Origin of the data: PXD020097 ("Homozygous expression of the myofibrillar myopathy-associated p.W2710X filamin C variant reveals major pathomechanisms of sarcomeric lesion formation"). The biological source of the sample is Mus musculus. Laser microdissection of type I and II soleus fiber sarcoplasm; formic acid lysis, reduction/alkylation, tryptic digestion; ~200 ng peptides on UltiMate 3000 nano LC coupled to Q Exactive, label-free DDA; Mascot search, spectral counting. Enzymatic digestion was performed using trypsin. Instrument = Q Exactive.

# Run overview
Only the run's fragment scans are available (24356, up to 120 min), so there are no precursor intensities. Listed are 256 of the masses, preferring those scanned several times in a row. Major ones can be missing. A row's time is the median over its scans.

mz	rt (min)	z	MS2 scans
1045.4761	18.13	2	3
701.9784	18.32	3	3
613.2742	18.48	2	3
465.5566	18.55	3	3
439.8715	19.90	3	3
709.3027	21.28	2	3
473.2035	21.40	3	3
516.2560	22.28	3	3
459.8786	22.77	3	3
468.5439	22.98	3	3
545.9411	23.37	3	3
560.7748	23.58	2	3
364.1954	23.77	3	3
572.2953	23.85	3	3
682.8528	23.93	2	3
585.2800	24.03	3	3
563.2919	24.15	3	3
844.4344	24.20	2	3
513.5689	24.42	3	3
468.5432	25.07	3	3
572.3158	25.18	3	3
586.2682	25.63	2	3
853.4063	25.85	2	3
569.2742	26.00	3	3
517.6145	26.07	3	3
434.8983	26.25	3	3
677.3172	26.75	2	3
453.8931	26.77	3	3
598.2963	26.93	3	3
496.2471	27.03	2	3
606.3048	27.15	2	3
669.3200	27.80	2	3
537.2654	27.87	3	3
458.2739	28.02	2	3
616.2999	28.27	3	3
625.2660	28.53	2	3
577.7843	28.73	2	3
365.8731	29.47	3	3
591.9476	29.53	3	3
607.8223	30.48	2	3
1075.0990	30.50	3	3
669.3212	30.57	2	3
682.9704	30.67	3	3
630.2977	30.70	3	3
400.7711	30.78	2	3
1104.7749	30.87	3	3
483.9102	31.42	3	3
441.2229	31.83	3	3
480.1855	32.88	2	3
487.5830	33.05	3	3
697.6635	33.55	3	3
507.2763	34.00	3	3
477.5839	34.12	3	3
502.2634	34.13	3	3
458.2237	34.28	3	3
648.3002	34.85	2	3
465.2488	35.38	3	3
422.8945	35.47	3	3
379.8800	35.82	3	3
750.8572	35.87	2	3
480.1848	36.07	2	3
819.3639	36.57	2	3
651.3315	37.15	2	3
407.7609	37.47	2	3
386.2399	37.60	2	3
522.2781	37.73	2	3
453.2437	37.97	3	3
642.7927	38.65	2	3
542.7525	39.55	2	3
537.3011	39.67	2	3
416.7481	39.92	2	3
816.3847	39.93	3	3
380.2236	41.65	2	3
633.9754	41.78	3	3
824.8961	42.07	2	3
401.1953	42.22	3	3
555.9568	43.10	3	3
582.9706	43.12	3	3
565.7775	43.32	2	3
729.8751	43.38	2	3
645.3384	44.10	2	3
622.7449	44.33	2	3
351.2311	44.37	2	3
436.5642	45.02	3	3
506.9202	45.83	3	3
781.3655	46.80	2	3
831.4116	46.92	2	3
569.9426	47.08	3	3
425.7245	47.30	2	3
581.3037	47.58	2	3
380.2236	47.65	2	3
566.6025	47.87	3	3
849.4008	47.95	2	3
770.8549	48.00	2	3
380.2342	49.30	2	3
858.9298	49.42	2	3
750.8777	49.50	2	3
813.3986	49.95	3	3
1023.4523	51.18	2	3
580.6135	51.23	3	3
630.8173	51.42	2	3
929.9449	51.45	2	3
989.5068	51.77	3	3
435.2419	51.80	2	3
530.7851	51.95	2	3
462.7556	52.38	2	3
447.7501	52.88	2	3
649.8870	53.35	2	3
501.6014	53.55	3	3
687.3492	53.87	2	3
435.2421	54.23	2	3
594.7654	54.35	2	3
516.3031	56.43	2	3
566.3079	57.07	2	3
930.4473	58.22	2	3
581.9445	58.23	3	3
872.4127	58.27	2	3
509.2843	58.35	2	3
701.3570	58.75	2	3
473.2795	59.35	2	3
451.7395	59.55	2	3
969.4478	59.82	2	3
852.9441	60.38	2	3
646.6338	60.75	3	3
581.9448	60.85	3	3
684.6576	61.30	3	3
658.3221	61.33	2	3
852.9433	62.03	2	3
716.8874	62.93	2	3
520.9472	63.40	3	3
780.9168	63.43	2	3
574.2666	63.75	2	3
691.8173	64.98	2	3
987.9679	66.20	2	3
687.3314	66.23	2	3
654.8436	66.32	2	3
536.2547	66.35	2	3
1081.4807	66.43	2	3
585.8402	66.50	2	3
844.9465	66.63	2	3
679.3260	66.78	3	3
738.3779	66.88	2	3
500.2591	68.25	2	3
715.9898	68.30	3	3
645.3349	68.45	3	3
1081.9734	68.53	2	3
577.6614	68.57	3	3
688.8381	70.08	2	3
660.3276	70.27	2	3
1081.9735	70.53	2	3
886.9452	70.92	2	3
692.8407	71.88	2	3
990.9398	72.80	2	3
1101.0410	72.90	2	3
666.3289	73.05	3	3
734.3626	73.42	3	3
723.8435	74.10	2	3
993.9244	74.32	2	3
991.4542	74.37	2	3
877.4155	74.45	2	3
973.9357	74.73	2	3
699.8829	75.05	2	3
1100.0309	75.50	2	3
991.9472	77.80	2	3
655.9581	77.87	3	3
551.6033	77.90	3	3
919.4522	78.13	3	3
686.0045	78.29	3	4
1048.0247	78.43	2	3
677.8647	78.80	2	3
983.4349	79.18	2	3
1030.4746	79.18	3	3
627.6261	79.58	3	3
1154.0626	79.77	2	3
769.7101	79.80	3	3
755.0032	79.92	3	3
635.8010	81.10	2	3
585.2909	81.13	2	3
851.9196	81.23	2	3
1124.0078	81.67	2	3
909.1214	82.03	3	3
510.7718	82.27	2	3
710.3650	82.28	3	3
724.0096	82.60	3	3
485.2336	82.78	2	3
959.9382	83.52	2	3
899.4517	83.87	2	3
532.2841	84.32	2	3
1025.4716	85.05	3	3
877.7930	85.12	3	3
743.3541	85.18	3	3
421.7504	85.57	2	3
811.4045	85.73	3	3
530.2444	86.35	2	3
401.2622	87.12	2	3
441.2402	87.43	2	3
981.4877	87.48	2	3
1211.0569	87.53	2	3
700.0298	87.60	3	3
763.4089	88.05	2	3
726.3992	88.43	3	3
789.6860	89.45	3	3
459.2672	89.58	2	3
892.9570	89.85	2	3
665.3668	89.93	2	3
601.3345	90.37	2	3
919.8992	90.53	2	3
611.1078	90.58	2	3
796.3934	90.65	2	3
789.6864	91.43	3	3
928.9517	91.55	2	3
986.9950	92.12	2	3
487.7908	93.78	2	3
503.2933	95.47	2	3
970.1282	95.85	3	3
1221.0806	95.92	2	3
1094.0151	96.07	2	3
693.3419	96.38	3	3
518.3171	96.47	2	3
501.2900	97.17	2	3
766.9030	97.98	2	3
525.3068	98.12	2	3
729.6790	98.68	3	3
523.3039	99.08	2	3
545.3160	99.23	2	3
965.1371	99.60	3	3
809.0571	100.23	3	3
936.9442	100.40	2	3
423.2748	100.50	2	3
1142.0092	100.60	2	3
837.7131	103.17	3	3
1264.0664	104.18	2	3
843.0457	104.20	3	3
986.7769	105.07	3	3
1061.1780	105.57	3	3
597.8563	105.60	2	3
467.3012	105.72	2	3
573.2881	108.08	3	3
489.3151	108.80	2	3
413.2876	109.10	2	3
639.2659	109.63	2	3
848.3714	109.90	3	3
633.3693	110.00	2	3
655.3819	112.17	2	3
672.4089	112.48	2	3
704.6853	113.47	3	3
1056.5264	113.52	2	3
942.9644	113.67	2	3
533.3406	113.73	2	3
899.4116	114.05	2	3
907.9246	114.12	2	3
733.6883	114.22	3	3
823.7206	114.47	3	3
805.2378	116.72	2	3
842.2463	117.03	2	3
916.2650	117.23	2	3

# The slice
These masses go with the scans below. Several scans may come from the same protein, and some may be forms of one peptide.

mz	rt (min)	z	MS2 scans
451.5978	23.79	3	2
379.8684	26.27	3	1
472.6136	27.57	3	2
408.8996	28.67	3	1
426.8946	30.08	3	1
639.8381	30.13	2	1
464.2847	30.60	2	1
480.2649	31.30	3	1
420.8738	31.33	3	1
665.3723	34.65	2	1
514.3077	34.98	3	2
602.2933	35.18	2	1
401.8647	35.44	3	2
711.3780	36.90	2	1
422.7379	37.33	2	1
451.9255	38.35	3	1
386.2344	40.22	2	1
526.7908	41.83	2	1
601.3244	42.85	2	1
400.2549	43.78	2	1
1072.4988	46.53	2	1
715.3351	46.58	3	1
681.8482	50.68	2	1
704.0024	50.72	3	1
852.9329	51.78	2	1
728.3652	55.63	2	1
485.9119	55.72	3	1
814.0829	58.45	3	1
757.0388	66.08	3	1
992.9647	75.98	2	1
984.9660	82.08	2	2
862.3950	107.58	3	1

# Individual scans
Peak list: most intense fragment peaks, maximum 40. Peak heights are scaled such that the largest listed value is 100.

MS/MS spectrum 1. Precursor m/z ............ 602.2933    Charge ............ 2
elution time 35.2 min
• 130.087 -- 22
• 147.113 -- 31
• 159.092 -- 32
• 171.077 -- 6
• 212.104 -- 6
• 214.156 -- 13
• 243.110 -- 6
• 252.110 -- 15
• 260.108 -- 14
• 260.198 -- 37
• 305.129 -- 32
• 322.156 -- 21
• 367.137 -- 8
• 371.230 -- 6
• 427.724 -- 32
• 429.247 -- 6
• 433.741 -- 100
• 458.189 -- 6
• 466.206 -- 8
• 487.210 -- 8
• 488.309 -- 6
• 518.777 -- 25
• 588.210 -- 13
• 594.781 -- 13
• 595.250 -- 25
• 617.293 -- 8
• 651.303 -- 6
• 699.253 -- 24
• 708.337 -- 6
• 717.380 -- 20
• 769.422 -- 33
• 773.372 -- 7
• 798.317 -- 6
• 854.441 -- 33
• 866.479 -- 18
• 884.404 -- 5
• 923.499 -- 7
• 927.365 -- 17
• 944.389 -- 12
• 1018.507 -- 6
Ions assigned: y1 +K = 147.113; y2 +L = 260.198; y4 +VE = 488.309; y6 +ND = 717.380; y7 +H = 854.441; y7^2 = 427.724; b3 +WYH = 487.210; b7 = 944.389; y1-NH3 = 130.087; y3-H2O = 371.230; b5-NH3 = 699.253; b6-NH3 = 798.317; b7-NH3 = 927.365; a2 = 322.156; HN internal = 252.110; HND internal = 367.137; NDVE internal = 458.189; HNDV internal = 466.206; immonium W = 159.092
Interpretation: WYHNDVELK
How sure: 99%

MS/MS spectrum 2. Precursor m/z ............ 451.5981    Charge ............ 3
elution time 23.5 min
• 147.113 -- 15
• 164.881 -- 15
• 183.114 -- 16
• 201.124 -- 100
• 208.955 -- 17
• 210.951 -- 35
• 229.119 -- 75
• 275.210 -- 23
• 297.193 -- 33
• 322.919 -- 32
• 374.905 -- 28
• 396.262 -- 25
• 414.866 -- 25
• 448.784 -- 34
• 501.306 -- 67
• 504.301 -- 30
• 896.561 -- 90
Ions assigned: y1 +K = 147.113; y2 +K = 275.210; y4 +PE = 501.306; y8 = 896.561; y8^2 = 448.784; b2 +VE = 229.119; y9-H2O^2 = 504.301; a2 = 201.124; PAK internal = 297.193; PAKV internal = 396.262
Interpretation: VEVEPAKVPEKK
How sure: 90%

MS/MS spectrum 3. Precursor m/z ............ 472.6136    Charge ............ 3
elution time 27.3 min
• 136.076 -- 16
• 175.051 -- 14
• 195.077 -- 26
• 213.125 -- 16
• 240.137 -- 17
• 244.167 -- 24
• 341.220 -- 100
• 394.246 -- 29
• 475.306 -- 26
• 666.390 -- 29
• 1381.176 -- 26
Ions assigned: y2 +PK = 244.167; y3 +P = 341.220; y6 +EVP = 666.390
Interpretation: EAVPKKPEVPPPK
How sure: 90%

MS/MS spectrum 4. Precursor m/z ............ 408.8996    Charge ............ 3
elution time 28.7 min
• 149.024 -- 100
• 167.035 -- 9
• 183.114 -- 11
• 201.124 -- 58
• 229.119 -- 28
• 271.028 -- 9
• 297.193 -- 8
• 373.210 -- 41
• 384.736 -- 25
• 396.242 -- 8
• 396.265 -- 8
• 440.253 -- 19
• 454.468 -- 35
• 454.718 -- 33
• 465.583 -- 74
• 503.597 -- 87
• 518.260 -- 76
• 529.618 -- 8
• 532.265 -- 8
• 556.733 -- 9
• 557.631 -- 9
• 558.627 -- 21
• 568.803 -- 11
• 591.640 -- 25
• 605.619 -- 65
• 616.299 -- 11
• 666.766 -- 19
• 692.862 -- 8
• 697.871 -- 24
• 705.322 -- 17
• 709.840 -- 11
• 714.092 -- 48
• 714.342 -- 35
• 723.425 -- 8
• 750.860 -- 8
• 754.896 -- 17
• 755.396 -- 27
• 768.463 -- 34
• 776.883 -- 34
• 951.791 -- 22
Relative to scan 2, the neutral mass is about 128.10 Da lighter. Recurring here: that scan's b2. Moved by the same mass, divided by the ion's charge: that scan's y4 to 373.210 (y3 here), y8 to 768.463 (y7 here), y8^2 to 384.736 (y7^2 here).
Ions assigned: y3 +PEK = 373.210; y7 = 768.463; y7^2 = 384.736; b2 +VE = 229.119; y8-H2O^2 = 440.253; a2 = 201.124
Interpretation: VEVEPAKVPEK
How sure: 90%

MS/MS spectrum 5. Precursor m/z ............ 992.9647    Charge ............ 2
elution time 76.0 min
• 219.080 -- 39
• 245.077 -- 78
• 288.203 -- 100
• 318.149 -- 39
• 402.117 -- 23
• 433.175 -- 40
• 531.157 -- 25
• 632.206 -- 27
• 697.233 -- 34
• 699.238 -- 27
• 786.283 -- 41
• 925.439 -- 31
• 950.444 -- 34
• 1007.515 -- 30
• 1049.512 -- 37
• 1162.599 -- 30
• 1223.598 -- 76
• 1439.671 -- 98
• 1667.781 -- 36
Ions assigned: y2 +IR = 288.203; y9 = 1007.515; y11 +SE = 1223.598; y13 +SE = 1439.671; y15 +DI = 1667.781; b2 +M(ox)A = 219.080; b3 +V = 318.149; b4 +D = 433.175
Interpretation: M(ox)AVDISESEAIESGFDIR
How sure: 90%

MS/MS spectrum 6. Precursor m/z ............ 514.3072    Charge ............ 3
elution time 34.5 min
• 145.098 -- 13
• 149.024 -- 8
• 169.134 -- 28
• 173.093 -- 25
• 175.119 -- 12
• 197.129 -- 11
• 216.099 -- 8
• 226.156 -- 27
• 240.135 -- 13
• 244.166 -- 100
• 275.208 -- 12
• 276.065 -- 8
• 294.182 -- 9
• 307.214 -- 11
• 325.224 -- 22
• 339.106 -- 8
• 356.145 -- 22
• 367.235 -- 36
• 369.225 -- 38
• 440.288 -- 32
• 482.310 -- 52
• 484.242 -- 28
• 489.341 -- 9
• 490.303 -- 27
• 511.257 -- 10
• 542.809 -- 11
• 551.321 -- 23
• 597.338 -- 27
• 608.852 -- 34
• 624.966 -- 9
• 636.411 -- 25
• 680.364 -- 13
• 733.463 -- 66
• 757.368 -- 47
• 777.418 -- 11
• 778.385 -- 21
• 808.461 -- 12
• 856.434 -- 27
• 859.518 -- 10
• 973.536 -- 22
Ions assigned: y2 +PK = 244.166; y4 +PV = 440.288; y6 +PV = 636.411; y7 +P = 733.463; y7^2 = 367.235; y11^2 = 608.852; b2 +KP = 226.156; b3 +V = 325.224; b5 +PE = 551.321; b6 +E = 680.364; b7 +K = 808.461; b3-H2O = 307.214; b10-NH3^2 = 542.809; PV-CO internal = 169.134; PV internal = 197.129; PVP internal = 294.182; PEE internal = 356.145; PEEK internal = 484.242; PPVPV internal = 490.303
Interpretation: KPVPEEKPPVPVPK
How sure: 99%
Looks chimeric with: TAVC(cam)DIPPR (2+, m/z 514.76): b2 = 173.093; y1 = 175.119; y3 = 369.225; y4 = 482.310; y5 = 597.338; y6 = 757.368; y7 = 856.434

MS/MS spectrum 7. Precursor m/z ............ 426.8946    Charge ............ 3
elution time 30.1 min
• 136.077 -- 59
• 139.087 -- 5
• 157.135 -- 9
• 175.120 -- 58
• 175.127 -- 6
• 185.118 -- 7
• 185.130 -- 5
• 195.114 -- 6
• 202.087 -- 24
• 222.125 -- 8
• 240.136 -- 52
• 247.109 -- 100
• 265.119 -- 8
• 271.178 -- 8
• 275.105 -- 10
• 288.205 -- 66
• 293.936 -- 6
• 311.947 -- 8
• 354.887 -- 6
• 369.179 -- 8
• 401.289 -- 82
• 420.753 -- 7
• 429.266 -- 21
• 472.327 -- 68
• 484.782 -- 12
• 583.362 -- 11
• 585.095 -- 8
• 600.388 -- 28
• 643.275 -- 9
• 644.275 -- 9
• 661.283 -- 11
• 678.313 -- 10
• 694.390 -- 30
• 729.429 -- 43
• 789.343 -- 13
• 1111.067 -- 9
Ions assigned: y1 +R = 175.120; y2 +I = 288.205; y3 +L = 401.289; y4 +A = 472.327; y5 +Q = 600.388; y6 +E = 729.429; y7^2 +K = 429.266; y2-NH3 = 271.178; y5-NH3 = 583.362; y7-NH3^2 = 420.753; y8-H2O^2 = 484.782; b2-H2O = 275.105; b5-H2O = 661.283; b6-H2O = 789.343; a2 = 265.119; AL-CO internal = 157.135; AL internal = 185.130; immonium Y = 136.077
Interpretation: EYEKEQALIR
How sure: 99%

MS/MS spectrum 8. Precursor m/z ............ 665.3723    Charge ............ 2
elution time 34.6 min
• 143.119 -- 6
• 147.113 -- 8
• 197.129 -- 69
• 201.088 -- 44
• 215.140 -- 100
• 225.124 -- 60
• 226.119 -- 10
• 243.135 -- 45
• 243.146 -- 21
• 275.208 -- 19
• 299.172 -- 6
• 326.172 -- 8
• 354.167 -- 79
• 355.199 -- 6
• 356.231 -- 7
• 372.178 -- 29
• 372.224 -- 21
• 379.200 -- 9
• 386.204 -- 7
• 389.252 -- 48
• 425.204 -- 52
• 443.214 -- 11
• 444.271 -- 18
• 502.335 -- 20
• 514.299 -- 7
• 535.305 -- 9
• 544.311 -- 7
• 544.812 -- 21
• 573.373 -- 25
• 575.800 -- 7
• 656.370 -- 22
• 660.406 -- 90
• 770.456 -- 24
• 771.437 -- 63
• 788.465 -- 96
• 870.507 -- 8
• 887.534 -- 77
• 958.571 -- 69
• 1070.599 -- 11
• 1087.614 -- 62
Ions assigned: y1 +K = 147.113; y2 +K = 275.208; y3 +N = 389.252; y4 +I = 502.335; y5 +A = 573.373; y6 +S = 660.406; y7 +Q = 788.465; y8 +V = 887.534; y8^2 = 444.271; y9 +A = 958.571; y10 +E = 1087.614; y10^2 = 544.311; b2 +EL = 243.135; b3 +E = 372.178; b4 +A = 443.214; y3-NH3 = 372.224; y7-H2O = 770.456; y7-NH3 = 771.437; y8-NH3 = 870.507; y10-H2O^2 = 535.305; b2-H2O = 225.124; b3-H2O = 354.167; b4-H2O = 425.204; a2 = 215.140; precursor-H2O^2 = 656.370; EA internal = 201.088; NK internal = 243.146; AVQ internal = 299.172; INK internal = 356.231; AVQS internal = 386.204
Interpretation: ELEAVQSAINKK
How sure: 99%

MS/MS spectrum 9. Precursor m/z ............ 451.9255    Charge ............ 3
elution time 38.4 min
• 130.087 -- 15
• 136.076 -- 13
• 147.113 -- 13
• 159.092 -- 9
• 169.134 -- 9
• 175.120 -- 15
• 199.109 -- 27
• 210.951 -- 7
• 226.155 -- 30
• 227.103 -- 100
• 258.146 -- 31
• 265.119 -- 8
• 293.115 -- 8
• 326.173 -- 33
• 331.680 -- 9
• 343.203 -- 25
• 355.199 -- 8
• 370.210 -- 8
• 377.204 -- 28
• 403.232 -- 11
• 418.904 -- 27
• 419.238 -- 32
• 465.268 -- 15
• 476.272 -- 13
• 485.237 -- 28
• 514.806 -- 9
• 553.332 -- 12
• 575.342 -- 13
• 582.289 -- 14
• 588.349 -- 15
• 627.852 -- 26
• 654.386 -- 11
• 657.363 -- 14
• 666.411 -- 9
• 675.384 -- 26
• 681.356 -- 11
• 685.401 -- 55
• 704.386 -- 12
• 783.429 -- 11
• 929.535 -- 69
Ions assigned: y1 +K = 147.113; y3 +TE = 377.204; y4 +V = 476.272; y5 +V = 575.342; y6 +E = 704.386; y8 +PK = 929.535; y8^2 = 465.268; y9^2 +V = 514.806; y11^2 +PE = 627.852; y11^3 = 418.904; b3 +VPE = 326.173; y1-NH3 = 130.087; y2-H2O = 258.146; a2 = 169.134; PKE internal = 355.199; PKEVV internal = 553.332; PKEVVT internal = 654.386; y11^3 13C = 419.238
Interpretation: VPEVPKEVVTEK
How sure: 99%

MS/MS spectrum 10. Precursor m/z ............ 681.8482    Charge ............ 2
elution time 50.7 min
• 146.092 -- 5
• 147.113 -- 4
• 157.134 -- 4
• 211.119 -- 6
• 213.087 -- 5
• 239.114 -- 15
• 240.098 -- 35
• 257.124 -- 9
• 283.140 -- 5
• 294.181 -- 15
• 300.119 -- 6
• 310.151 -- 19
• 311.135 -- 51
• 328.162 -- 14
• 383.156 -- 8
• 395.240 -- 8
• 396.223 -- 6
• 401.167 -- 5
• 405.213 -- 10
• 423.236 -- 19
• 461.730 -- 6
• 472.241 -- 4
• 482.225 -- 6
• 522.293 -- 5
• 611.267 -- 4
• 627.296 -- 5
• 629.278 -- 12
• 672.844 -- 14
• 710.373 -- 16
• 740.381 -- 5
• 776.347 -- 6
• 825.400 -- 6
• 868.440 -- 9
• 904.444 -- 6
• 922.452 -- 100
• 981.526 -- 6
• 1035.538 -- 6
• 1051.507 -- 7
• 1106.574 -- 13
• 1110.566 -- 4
Ions assigned: y1 +K = 147.113; y2 +F = 294.181; y4 +VE = 522.293; y6 +ST = 710.373; y7 +D = 825.400; y8 +P = 922.452; y8^2 = 461.730; y9 +I = 1035.538; y10 +A = 1106.574; b2 +QQ = 257.124; b3 +A = 328.162; y3-H2O = 405.213; y8-H2O = 904.444; b2-H2O = 239.114; b2-NH3 = 240.098; b3-H2O = 310.151; b3-NH3 = 311.135; b4-H2O = 423.236; b10-H2O = 1051.507; precursor-H2O^2 = 672.844; PD internal = 213.087; PDS internal = 300.119; PDST internal = 401.167; PDSTVE internal = 629.278
Interpretation: QQAIPDSTVEFK
How sure: 99%
Looks chimeric with: MEGDLNEM(ox)EIQLNHSNR (3+, m/z 682.64): y5 = 627.296; y6 = 740.381; y7 = 868.440; y8 = 981.526; y9 = 1110.566

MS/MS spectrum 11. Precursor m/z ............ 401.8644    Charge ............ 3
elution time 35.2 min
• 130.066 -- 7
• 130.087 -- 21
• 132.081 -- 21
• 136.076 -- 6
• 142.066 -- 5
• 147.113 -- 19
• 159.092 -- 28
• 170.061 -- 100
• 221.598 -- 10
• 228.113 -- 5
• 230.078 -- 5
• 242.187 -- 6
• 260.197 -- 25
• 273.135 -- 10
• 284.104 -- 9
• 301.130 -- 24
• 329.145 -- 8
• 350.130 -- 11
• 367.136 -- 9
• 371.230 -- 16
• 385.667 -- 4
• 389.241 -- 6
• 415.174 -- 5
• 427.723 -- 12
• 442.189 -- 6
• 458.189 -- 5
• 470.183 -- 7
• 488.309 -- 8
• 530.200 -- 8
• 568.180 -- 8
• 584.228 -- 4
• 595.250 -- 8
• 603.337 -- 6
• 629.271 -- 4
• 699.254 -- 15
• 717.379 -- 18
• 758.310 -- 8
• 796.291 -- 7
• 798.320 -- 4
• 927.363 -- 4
The same neutral mass as scan 1, at another charge and at about the same time. Shared peaks include scan 1's y1, y2, y4, y6 and y7^2.
Ions assigned: y1 +K = 147.113; y2 +L = 260.197; y3 +E = 389.241; y4 +V = 488.309; y5 +D = 603.337; y6 +N = 717.379; y7^2 +H = 427.723; b4^2 = 301.130; y1-NH3 = 130.087; y2-H2O = 242.187; y3-H2O = 371.230; b4-NH3 = 584.228; b5-NH3 = 699.254; b5-NH3^2 = 350.130; b6-NH3 = 798.320; b7-NH3 = 927.363; ND internal = 230.078; NDV internal = 329.145; HND internal = 367.136; YHN internal = 415.174; NDVE internal = 458.189; YHND internal = 530.200; immonium Y = 136.076; immonium W = 159.092
Interpretation: WYHNDVELK
How sure: 99%

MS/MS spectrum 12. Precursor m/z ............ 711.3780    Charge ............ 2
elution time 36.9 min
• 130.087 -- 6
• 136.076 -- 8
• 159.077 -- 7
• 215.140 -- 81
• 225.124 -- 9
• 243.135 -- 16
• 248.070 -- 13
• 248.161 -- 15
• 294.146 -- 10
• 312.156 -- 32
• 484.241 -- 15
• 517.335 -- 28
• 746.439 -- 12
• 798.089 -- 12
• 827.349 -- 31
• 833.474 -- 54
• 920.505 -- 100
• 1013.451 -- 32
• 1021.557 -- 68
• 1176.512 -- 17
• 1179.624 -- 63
Ions assigned: y2 +TK = 248.161; y4 +K(fo)I = 517.335; y6 +TQ = 746.439; y7 +S = 833.474; y8 +S = 920.505; y9 +T = 1021.557; y11 +SA = 1179.624; b2 +EL = 243.135; y1-NH3 = 130.087; b2-H2O = 225.124; b3-H2O = 312.156; b5-H2O = 484.241; a2 = 215.140; SA internal = 159.077
Interpretation: ELSATSSTQK(fo)ITK
How sure: 90%

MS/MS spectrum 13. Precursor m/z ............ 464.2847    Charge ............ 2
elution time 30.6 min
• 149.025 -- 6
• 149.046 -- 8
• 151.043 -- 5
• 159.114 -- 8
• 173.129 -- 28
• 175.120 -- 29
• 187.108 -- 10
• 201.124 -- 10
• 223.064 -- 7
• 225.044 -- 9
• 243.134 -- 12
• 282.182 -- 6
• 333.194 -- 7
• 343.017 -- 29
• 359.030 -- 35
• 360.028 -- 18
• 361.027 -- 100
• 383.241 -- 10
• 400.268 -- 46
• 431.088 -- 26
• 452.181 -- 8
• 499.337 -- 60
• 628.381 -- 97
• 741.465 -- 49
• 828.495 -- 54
Ions assigned: y1 +R = 175.120; y3 +PK = 400.268; y4 +V = 499.337; y5 +E = 628.381; y6 +I = 741.465; y7 +S = 828.495; b2 +VS = 187.108; y3-NH3 = 383.241; b3-H2O = 282.182; a2 = 159.114; SI-CO internal = 173.129; SI internal = 201.124; IE internal = 243.134
Interpretation: VSIEVPKR
How sure: 99%

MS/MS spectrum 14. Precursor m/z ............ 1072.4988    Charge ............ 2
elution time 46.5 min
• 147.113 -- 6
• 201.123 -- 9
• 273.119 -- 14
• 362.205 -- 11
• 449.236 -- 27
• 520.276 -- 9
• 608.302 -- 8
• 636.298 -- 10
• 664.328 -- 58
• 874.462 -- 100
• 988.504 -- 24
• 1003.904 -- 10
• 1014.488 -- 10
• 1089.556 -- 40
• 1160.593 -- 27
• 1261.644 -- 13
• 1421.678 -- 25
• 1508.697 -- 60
Ions assigned: y1 +K = 147.113; y4 +SGA = 362.205; y5 +S = 449.236; y6 +A = 520.276; y8 +GS = 664.328; y10 +PI = 874.462; y11 +N = 988.504; y12 +T = 1089.556; y13 +A = 1160.593; y14 +T = 1261.644; y15 +C(cam) = 1421.678; y16 +S = 1508.697; b2 +SL = 201.123; b6 = 636.298; a6 = 608.302; SGQ internal = 273.119
Interpretation: SLSGQYSC(cam)TATNPIGSASSGAK
How sure: 99%

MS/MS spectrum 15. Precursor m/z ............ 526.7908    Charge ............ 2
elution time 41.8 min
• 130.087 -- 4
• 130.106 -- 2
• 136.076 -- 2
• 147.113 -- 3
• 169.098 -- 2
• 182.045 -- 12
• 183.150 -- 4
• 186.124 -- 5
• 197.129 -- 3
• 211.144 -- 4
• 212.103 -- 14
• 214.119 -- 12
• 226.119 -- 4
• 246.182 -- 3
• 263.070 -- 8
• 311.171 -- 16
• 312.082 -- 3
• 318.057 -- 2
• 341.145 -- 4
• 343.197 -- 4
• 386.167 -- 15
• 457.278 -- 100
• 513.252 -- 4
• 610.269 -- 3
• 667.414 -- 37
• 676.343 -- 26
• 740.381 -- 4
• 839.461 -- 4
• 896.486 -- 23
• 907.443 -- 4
Ions assigned: y1 +K = 147.113; y2 +V = 246.182; y4 +PN = 457.278; y6 +PI = 667.414; y8 +GD = 839.461; y9 +G = 896.486; b2 +(cam)-VG = 214.119; b4 +GD = 386.167; y1-NH3 = 130.087; y3-NH3 = 343.197; a2 = 186.124; PI-CO internal = 183.150; PI internal = 211.144; PN internal = 212.103; PNV internal = 311.171
Interpretation: (cam)-VGGDPIPNVK
How sure: 75%
Other candidates: something else, 25%

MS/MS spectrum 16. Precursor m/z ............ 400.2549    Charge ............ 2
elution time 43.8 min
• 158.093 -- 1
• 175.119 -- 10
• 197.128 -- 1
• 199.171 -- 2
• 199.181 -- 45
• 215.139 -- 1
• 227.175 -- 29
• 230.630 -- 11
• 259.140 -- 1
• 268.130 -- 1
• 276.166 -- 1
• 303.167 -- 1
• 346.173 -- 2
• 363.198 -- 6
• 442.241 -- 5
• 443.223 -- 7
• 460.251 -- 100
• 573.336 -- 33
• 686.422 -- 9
Ions assigned: y1 +R = 175.119; y2 +T = 276.166; y3 +S = 363.198; y4 +P = 460.251; y4^2 = 230.630; y5 +I = 573.336; y6 +L = 686.422; b2 +LL = 227.175; y1-NH3 = 158.093; y2-NH3 = 259.140; y3-NH3 = 346.173; y4-H2O = 442.241; y4-NH3 = 443.223; a2 = 199.181
Interpretation: LLIPSTR
How sure: 99%

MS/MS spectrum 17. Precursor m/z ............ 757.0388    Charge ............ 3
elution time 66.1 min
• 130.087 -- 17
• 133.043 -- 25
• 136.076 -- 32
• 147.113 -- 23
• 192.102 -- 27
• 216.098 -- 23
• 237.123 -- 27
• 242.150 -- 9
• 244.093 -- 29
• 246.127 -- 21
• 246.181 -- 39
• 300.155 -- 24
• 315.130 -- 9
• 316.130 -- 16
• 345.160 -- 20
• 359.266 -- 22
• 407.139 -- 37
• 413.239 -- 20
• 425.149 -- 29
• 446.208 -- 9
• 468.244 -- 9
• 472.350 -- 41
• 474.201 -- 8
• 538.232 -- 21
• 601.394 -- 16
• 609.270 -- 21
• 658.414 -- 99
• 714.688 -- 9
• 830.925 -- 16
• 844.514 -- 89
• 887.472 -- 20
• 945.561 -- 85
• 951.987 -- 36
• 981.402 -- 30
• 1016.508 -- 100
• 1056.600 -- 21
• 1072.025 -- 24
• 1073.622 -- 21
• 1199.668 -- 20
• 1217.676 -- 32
Ions assigned: y1 +K = 147.113; y2 +V = 246.181; y3 +I = 359.266; y4 +L = 472.350; y5 +E = 601.394; y6 +G = 658.414; y8 +SV = 844.514; y9 +T = 945.561; y10 +Q = 1073.622; y12 +GS = 1217.676; y16^2 = 830.925; b3 +YTC(cam) = 425.149; b4 +L = 538.232; b5 +A = 609.270; b8 +ENE = 981.402; y1-NH3 = 130.087; y10-NH3 = 1056.600; y12-H2O = 1199.668; b3-H2O = 407.139; a2 = 237.123; SQ internal = 216.098; EN internal = 244.093; GEL internal = 300.155; AEN internal = 315.130; C(cam)LA internal = 345.160; GELI internal = 413.239; TC(cam)LA internal = 446.208; C(cam)LAE internal = 474.201; immonium C(cam) = 133.043; immonium Y = 136.076
Interpretation: YTC(cam)LAENEAGSQTSVGELIVK
How sure: 99%

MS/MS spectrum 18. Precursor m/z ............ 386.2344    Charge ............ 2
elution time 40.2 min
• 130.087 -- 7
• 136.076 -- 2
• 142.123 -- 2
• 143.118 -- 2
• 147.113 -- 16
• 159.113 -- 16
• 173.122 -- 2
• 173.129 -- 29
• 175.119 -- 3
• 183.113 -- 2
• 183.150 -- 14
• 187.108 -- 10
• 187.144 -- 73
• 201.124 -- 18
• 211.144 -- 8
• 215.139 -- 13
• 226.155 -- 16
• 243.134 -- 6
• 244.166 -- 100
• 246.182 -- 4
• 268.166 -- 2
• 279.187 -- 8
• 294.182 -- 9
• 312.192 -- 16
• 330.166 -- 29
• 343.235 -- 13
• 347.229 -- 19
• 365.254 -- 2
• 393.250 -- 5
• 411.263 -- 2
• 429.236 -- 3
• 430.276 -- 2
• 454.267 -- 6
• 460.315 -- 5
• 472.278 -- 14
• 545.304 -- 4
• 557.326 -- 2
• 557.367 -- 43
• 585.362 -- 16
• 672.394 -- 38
Compared with scan 13, this peptide measures about 156.10 Da lighter. The peaks in common include that scan's b2. Shifted by that mass: that scan's y3 to 244.166 (y2 here), y4 to 343.235 (y3 here), y5 to 472.278 (y4 here), y6 to 585.362 (y5 here), y7 to 672.394 (y6 here).
Ions assigned: y1 +K = 147.113; y2 +P = 244.166; y3 +V = 343.235; y4 +E = 472.278; y5 +I = 585.362; y6 +S = 672.394; b2 +VS = 187.108; b4 +IE = 429.236; y1-NH3 = 130.087; y2-H2O = 226.155; y4-H2O = 454.267; a2 = 159.113; SI-CO internal = 173.129; SI-H2O internal = 183.113; SI internal = 201.124; IE-CO internal = 215.139; IE internal = 243.134; SIE internal = 330.166
Interpretation: VSIEVPK
How sure: 99%

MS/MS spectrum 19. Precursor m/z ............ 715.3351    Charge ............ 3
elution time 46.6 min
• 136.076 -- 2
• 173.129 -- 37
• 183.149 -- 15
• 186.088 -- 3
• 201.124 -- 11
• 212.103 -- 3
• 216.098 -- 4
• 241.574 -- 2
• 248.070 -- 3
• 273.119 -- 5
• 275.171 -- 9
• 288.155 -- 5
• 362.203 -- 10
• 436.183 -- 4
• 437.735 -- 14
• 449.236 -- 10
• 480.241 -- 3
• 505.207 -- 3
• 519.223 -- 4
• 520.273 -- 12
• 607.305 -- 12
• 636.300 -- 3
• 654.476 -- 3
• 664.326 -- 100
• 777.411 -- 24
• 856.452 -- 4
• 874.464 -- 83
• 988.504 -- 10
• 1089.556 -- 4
Same neutral mass as scan 14, in a different charge state and at about the same time. The peaks in common include that scan's b6, y4, y5, y6, y8, y10, y11 and y12.
Ions assigned: y3 +GAK = 275.171; y4 +S = 362.203; y5 +S = 449.236; y6 +A = 520.273; y7 +S = 607.305; y8 +G = 664.326; y9 +I = 777.411; y10 +P = 874.464; y10^2 = 437.735; y11 +N = 988.504; y12 +T = 1089.556; b2 +SL = 201.124; b3 +S = 288.155; b6 +GQY = 636.300; y10-H2O = 856.452; a2 = 173.129; GQ internal = 186.088; NP internal = 212.103; TN internal = 216.098; SC(cam) internal = 248.070; SGQ internal = 273.119; SGQY internal = 436.183; immonium Y = 136.076
Interpretation: SLSGQYSC(cam)TATNPIGSASSGAK
How sure: 99%

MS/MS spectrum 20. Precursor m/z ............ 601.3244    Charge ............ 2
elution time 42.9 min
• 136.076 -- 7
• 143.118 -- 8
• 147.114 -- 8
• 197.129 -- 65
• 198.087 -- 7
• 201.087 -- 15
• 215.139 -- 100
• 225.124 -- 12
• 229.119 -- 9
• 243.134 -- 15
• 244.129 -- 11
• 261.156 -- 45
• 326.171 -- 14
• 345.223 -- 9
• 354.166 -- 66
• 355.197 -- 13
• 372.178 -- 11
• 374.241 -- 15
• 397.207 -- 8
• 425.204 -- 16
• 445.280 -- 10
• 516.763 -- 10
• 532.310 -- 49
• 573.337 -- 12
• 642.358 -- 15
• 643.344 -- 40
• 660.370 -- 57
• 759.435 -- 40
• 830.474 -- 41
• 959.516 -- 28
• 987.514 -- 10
Relative to scan 8, the neutral mass is about 128.10 Da lighter. The peaks in common include scan 8's b2, b3 and y1. Moved by the same mass: that scan's y3 to 261.156 (y2 here), y4 to 374.241 (y3 here), y5 to 445.280 (y4 here), y6 to 532.310 (y5 here), y7 to 660.370 (y6 here).
Ions assigned: y1 +K = 147.114; y2 +N = 261.156; y3 +I = 374.241; y4 +A = 445.280; y5 +S = 532.310; y6 +Q = 660.370; y7 +V = 759.435; y8 +A = 830.474; y9 +E = 959.516; b2 +EL = 243.134; b3 +E = 372.178; y2-NH3 = 244.129; y6-H2O = 642.358; y6-NH3 = 643.344; b2-H2O = 225.124; b3-H2O = 354.166; b4-H2O = 425.204; a2 = 215.139; EA internal = 201.087
Interpretation: ELEAVQSAINK
How sure: 99%

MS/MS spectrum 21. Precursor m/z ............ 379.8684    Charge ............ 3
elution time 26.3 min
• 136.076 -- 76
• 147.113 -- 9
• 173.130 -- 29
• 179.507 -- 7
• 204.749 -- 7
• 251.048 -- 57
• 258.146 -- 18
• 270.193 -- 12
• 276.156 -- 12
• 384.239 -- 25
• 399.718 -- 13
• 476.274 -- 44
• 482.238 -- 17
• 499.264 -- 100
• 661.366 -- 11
Ions assigned: y1 +K = 147.113; y2 +E = 276.156; y4 +SI = 476.274; b2 +RL = 270.193; b3 +N = 384.239; b4 +D = 499.264; y2-H2O = 258.146; b4-NH3 = 482.238; immonium Y = 136.076
Interpretation: RLNDYSIEK
How sure: 99%

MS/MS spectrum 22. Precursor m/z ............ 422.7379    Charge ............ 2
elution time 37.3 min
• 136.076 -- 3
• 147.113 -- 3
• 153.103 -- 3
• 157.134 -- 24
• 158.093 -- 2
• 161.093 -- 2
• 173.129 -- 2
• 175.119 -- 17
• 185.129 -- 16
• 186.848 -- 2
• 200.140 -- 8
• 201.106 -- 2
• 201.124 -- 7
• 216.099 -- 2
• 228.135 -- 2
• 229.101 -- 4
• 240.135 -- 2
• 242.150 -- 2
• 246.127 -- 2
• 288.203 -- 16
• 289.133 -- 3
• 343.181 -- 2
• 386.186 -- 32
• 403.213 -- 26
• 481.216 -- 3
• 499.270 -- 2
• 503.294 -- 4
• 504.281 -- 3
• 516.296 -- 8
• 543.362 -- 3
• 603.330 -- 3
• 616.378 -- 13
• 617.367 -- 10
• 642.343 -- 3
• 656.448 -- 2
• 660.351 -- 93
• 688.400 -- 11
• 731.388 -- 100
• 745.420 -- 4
Ions assigned: y1 +R = 175.119; y3 +PM = 403.213; y4 +L = 516.296; y5 +S = 603.330; y6 +G = 660.351; y7 +A = 731.388; b2 +IA = 185.129; b3 +G = 242.150; y1-NH3 = 158.093; y2-NH3 = 289.133; y3-NH3 = 386.186; y4-NH3 = 499.270; y6-H2O = 642.343; a2 = 157.134; SL-CO internal = 173.129; PM-CO internal = 201.106; SL internal = 201.124; AGS internal = 216.099; PM internal = 229.101
Interpretation: IAGSLPMR
How sure: 99%

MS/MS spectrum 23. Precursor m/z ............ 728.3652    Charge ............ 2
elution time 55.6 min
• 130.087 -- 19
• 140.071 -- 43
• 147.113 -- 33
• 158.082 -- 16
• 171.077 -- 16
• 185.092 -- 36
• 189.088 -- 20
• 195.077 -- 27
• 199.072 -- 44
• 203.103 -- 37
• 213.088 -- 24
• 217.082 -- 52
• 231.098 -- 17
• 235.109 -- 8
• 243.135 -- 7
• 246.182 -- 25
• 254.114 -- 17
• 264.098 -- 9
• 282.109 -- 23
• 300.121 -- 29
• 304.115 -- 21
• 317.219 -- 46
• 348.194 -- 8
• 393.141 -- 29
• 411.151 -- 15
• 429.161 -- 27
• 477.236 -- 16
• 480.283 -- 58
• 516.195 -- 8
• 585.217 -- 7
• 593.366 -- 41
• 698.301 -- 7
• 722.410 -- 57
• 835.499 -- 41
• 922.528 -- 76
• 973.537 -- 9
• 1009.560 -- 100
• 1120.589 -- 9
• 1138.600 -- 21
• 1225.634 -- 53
Ions assigned: y1 +K = 147.113; y2 +V = 246.182; y3 +A = 317.219; y4 +Y = 480.283; y5 +L = 593.366; y6 +E = 722.410; y7 +L = 835.499; y8 +S = 922.528; y9 +S = 1009.560; y10 +E = 1138.600; y11 +S = 1225.634; b2 +ET = 231.098; y1-NH3 = 130.087; y10-H2O = 1120.589; b2-H2O = 213.088; b3-H2O = 300.121; b4-H2O = 429.161; b5-H2O = 516.195; a2 = 203.103; TS-H2O internal = 171.077; TS internal = 189.088; SE-H2O internal = 199.072; SE internal = 217.082; YA internal = 235.109; LE internal = 243.135; SES internal = 304.115; LYA internal = 348.194; ELYA internal = 477.236
Interpretation: ETSESSLELYAVK
How sure: 99%

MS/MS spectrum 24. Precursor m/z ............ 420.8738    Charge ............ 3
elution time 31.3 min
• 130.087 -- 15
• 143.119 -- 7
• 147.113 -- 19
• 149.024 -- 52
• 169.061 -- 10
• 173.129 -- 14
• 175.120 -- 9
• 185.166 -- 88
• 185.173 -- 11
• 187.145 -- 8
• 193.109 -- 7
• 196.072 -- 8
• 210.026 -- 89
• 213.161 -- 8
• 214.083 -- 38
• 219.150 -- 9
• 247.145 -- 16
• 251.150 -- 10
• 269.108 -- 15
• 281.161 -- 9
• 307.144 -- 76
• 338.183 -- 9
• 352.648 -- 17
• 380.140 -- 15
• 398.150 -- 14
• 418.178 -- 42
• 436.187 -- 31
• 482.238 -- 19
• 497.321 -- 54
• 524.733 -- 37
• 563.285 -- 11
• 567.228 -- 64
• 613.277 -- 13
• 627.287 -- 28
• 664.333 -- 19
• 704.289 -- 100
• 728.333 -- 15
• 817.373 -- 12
Ions assigned: y1 +K = 147.113; y2 +C(cam) = 307.144; y3 +E = 436.187; y4 +M = 567.228; y5 +H = 704.289; y5^2 = 352.648; y6 +I = 817.373; y9^2 +GSS = 524.733; b2 +VL = 213.161; y1-NH3 = 130.087; y3-H2O = 418.178; a2 = 185.166; IH internal = 251.150; HM internal = 269.108; SIH internal = 338.183; HME-H2O internal = 380.140; HME internal = 398.150
Interpretation: VLGSSIHMEC(cam)K
How sure: 99%

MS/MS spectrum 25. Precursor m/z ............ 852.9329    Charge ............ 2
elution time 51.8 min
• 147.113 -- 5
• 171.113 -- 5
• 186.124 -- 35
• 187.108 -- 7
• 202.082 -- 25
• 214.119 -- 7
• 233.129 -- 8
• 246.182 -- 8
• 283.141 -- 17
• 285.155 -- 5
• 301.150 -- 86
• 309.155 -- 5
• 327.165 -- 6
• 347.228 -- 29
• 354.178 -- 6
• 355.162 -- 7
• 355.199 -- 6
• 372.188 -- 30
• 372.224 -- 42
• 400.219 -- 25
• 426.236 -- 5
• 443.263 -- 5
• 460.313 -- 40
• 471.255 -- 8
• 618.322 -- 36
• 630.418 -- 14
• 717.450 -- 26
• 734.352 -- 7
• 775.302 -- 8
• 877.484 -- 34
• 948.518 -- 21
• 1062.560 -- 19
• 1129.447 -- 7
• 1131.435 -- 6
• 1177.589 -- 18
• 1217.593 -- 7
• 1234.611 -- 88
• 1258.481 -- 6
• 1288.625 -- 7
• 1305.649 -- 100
Ions assigned: y1 +K = 147.113; y2 +V = 246.182; y3 +T = 347.228; y4 +L = 460.313; y6 +GI = 630.418; y7 +S = 717.450; y8 +C(cam) = 877.484; y9 +A = 948.518; y10 +N = 1062.560; y11 +D = 1177.589; y12 +G = 1234.611; y13 +A = 1305.649; b2 +VS = 187.108; b3 +N = 301.150; b4 +V = 400.219; b5 +A = 471.255; y12-NH3 = 1217.593; y13-NH3 = 1288.625; b3-H2O = 283.141; a4 = 372.224; a5 = 443.263; VA internal = 171.113; NV-CO internal = 186.124; SN internal = 202.082; NV internal = 214.119; NVA internal = 285.155; SNVA internal = 372.188
Interpretation: VSNVAGDNAC(cam)SGILTVK
How sure: 99%

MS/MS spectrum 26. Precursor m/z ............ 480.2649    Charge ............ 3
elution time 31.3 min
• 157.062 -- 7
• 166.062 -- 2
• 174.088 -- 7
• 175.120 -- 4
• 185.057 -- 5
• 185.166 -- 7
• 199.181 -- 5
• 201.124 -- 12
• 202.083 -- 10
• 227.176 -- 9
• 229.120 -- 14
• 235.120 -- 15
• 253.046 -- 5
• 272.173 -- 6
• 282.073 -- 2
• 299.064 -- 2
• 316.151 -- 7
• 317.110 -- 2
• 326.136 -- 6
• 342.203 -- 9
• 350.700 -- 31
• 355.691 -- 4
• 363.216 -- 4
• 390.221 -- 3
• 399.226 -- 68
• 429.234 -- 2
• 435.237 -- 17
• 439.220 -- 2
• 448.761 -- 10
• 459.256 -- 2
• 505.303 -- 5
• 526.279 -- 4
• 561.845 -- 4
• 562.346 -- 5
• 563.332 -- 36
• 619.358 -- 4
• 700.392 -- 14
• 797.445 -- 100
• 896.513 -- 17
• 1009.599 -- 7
Ions assigned: y1 +R = 175.120; y2 +P = 272.173; y3 +Y = 435.237; y4 +K = 563.332; y5 +H = 700.392; y5^2 = 350.700; y6 +P = 797.445; y6^2 = 399.226; y7 +V = 896.513; y7^2 = 448.761; y8 +I = 1009.599; y8^2 = 505.303; y9^2 +I = 561.845; y10^2 +D = 619.358; b2 +NS = 202.083; b3 +D = 317.110; b2-NH3 = 185.057; a2 = 174.088; II-CO internal = 199.181; DI-CO internal = 201.124; II internal = 227.176; DI internal = 229.120; PH internal = 235.120; SDI internal = 316.151; DII internal = 342.203; PHK internal = 363.216; SDII internal = 429.234; PHKY internal = 526.279; y9^2 13C = 562.346
Interpretation: NSDIIVPHKYPR
How sure: 99%

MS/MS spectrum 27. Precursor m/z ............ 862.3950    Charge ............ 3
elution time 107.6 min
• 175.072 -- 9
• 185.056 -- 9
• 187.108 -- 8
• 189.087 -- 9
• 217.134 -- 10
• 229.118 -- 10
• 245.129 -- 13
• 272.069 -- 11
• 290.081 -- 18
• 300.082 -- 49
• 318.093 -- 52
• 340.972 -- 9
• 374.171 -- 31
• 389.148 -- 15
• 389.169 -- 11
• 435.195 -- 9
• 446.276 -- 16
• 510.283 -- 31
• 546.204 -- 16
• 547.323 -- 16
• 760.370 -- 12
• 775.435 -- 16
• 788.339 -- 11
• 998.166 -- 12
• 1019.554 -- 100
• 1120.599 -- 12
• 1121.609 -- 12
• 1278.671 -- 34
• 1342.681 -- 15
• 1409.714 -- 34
Ions assigned: y3 +WLK = 446.276; y4 +T = 547.323; y6 +EV = 775.435; y8 +PF = 1019.554; y8^2 = 510.283; y9 +T = 1120.599; y11 +GT = 1278.671; y12 +M = 1409.714; b3 +DSD = 318.093; b5 +VE = 546.204; b2-H2O = 185.056; b3-H2O = 300.082; a2 = 175.072; PF-CO internal = 217.134; VE internal = 229.118; PF internal = 245.129; EC(cam)-H2O internal = 272.069; EC(cam) internal = 290.081; PFE internal = 374.171; C(cam)EV internal = 389.148; PFEVTW internal = 760.370; y9 13C = 1121.609
Interpretation: DSDVELEC(cam)EVMGTTPFEVTWLK
How sure: 90%

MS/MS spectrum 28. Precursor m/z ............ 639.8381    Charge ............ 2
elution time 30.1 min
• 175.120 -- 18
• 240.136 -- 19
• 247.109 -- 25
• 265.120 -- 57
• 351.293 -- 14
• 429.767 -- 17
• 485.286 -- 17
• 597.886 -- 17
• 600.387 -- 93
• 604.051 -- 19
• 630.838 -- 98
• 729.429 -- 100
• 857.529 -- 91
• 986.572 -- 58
Same neutral mass as scan 7, at another charge and at about the same time. Shared peaks include that scan's y1, y5 and y6.
Ions assigned: y1 +R = 175.120; y5 = 600.387; y6 +E = 729.429; y7 +K = 857.529; y8 +E = 986.572; a2 = 265.120; precursor-H2O^2 = 630.838
Interpretation: EYEKEQALIR
How sure: 99%

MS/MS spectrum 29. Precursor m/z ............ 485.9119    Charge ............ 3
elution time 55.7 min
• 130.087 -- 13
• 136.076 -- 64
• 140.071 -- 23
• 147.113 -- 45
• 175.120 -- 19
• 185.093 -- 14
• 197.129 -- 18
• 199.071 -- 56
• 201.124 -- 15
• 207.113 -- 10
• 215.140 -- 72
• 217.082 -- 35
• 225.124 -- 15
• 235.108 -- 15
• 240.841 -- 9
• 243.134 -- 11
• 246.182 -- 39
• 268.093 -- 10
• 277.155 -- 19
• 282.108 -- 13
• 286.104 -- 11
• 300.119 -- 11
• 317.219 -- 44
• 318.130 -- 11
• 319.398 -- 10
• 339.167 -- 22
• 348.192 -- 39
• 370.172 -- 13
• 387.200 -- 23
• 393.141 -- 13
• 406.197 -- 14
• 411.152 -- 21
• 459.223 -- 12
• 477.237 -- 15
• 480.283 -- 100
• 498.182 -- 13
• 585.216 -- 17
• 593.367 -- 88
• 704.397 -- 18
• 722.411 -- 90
Same neutral mass as scan 23, in a different charge state and at about the same time. The peaks in common include that scan's y1, y2, y3, y4, y5 and y6.
Ions assigned: y1 +K = 147.113; y2 +V = 246.182; y3 +A = 317.219; y4 +Y = 480.283; y5 +L = 593.367; y6 +E = 722.411; b3 +ETS = 318.130; y1-NH3 = 130.087; y6-H2O = 704.397; b3-H2O = 300.119; SE-H2O internal = 199.071; SL internal = 201.124; YA-CO internal = 207.113; LE-CO internal = 215.140; SE internal = 217.082; LE-H2O internal = 225.124; YA internal = 235.108; LE internal = 243.134; LY internal = 277.155; LYA internal = 348.192; ELY internal = 406.197; ELYA internal = 477.237; immonium Y = 136.076
Interpretation: ETSESSLELYAVK
How sure: 98%

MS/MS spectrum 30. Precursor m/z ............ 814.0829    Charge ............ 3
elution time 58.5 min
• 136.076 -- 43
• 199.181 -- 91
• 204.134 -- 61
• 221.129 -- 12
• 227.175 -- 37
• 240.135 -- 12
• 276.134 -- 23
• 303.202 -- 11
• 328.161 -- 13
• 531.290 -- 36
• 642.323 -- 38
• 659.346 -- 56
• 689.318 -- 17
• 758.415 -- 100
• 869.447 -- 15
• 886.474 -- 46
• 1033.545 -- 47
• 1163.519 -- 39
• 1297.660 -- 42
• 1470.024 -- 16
Ions assigned: y2 +GK = 204.134; y3 +V = 303.202; y5 +NN = 531.290; y6 +Q = 659.346; y7 +V = 758.415; y8 +Q = 886.474; y9 +F = 1033.545; y11 +YT = 1297.660; b2 +IL = 227.175; y6-NH3 = 642.323; y8-NH3 = 869.447; a2 = 199.181; FQ internal = 276.134; NNV internal = 328.161; immonium Y = 136.076
Interpretation: ILSVEKEDAGTYTFQVQNNVGK
How sure: 90%

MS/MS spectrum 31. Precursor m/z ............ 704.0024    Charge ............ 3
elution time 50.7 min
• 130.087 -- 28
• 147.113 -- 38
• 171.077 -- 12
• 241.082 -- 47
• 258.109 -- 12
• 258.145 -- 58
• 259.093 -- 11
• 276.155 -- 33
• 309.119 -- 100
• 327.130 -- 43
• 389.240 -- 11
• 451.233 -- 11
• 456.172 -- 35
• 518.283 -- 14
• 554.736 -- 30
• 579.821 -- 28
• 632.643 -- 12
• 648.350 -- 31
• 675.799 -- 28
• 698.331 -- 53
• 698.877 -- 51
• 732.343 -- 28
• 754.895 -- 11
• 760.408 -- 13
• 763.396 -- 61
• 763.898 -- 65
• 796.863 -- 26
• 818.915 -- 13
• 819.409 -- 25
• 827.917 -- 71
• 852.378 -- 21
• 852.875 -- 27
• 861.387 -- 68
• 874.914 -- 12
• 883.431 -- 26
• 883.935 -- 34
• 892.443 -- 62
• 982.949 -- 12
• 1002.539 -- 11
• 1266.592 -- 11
Ions assigned: y1 +K = 147.113; y2 +E = 276.155; y3 +L = 389.240; y4 +E = 518.283; y6 +IE = 760.408; y8 +LE = 1002.539; y9^2 +R = 579.821; y10^2 +H = 648.350; y11^2 +T = 698.877; y12^2 +E = 763.396; y13^2 +E = 827.917; y14^2 +E = 892.443; b3 +(pyro)-QSQ = 327.130; b4 +E = 456.172; b9^2 = 554.736; b11^2 +LE = 675.799; b12^2 +I = 732.343; b13^2 +E = 796.863; b14^2 +E = 861.387; y1-NH3 = 130.087; y2-H2O = 258.145; y13-H2O^2 = 818.915; y13-NH3^2 = 819.409; y14-H2O^2 = 883.431; b3-H2O = 309.119; b14-H2O^2 = 852.378; b14-NH3^2 = 852.875; a2 = 171.077; precursor-NH3^3 = 698.331; EE-H2O internal = 241.082; QE internal = 258.109; EE internal = 259.093; y12^2 13C = 763.898; y14-H2O^2 13C = 883.935
Interpretation: (pyro)-QSQEEETHRLEIEELEK
How sure: 99%

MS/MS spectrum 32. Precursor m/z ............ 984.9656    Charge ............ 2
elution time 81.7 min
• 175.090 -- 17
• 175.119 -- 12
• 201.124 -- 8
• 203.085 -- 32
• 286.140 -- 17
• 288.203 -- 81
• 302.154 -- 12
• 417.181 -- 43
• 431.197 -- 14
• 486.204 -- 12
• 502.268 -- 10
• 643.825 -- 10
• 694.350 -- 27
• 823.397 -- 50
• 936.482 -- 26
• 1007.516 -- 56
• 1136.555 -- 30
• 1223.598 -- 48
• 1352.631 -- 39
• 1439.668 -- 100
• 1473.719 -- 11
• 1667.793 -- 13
Relative to scan 5, this peptide measures about 16.00 Da lighter. Shared peaks include scan 5's y2, y9, y11, y13 and y15. Moved by the same mass: that scan's b2 to 203.085, b3 to 302.154, b4 to 417.181.
Ions assigned: y1 +R = 175.119; y2 +I = 288.203; y6 = 694.350; y7 +E = 823.397; y8 +I = 936.482; y9 +A = 1007.516; y10 +E = 1136.555; y11 +S = 1223.598; y12 +E = 1352.631; y13 +S = 1439.668; y15 +DI = 1667.793; b2 +MA = 203.085; b3 +V = 302.154; b4 +D = 417.181; a2 = 175.090; IS internal = 201.124; AVD internal = 286.140
Interpretation: MAVDISESEAIESGFDIR
How sure: 99%

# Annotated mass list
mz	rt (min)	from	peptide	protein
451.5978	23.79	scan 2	VEVEPAKVPEKK	Ttn
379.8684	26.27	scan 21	RLNDYSIEK	Ttn
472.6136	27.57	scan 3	EAVPKKPEVPPPK	Ttn
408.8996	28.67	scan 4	VEVEPAKVPEK	Ttn
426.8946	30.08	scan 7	EYEKEQALIR	Ttn
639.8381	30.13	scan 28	EYEKEQALIR	Ttn
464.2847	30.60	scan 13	VSIEVPKR	Ttn
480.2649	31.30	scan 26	NSDIIVPHKYPR	Ttn
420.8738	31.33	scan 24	VLGSSIHMEC(cam)K	Ttn
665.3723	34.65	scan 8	ELEAVQSAINKK	Ttn
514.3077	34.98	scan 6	KPVPEEKPPVPVPK	Ttn
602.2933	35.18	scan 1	WYHNDVELK	Ttn
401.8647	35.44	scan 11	WYHNDVELK	Ttn
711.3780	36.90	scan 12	ELSATSSTQK(fo)ITK	Ttn
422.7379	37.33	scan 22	IAGSLPMR	Ttn
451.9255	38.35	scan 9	VPEVPKEVVTEK	Ttn
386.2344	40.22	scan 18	VSIEVPK	Ttn
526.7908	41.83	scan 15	(cam)-VGGDPIPNVK (uncertain)	Ttn, if the peptide is right
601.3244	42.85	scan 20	ELEAVQSAINK	Ttn
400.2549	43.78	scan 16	LLIPSTR	Ttn
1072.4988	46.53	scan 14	SLSGQYSC(cam)TATNPIGSASSGAK	Ttn
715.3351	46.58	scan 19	SLSGQYSC(cam)TATNPIGSASSGAK	Ttn
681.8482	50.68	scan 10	QQAIPDSTVEFK	Ttn
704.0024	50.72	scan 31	(pyro)-QSQEEETHRLEIEELEK	Ttn
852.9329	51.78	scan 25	VSNVAGDNAC(cam)SGILTVK	Ttn
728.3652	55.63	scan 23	ETSESSLELYAVK	Ttn
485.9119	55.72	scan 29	ETSESSLELYAVK	Ttn
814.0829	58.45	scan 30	ILSVEKEDAGTYTFQVQNNVGK	Ttn
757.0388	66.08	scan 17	YTC(cam)LAENEAGSQTSVGELIVK	Ttn
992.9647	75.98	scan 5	M(ox)AVDISESEAIESGFDIR	Ttn
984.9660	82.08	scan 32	MAVDISESEAIESGFDIR	Ttn
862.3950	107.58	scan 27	DSDVELEC(cam)EVMGTTPFEVTWLK	Ttn

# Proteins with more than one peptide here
- Scans 1, 2, 3, 4, 5, 6, 7, 8, 9, 10, 11, 12, 13, 14, 16, 17, 18, 19, 20, 21, 22, 23, 24, 25, 26, 27, 28, 29, 30, 31 and 32: 26 peptides of Titin (Ttn, A2ASS6). These scans cover residues 846-858, 1219-1228, 1281-1298, 1598-1609, 2305-2313, 3120-3126, 4537-4548, 4882-4902, 5024-5031, 5145-5157, 5857-5878, 6137-6147, 6199-6215, 6227-6238, 6651-6672, 8761-8769, 9010-9031, 9503-9519, 10425-10436, 10578-10585, 10914-10927, 11445-11457 and 12409-12420 of its 35213 residues. Scan 15 may belong here too.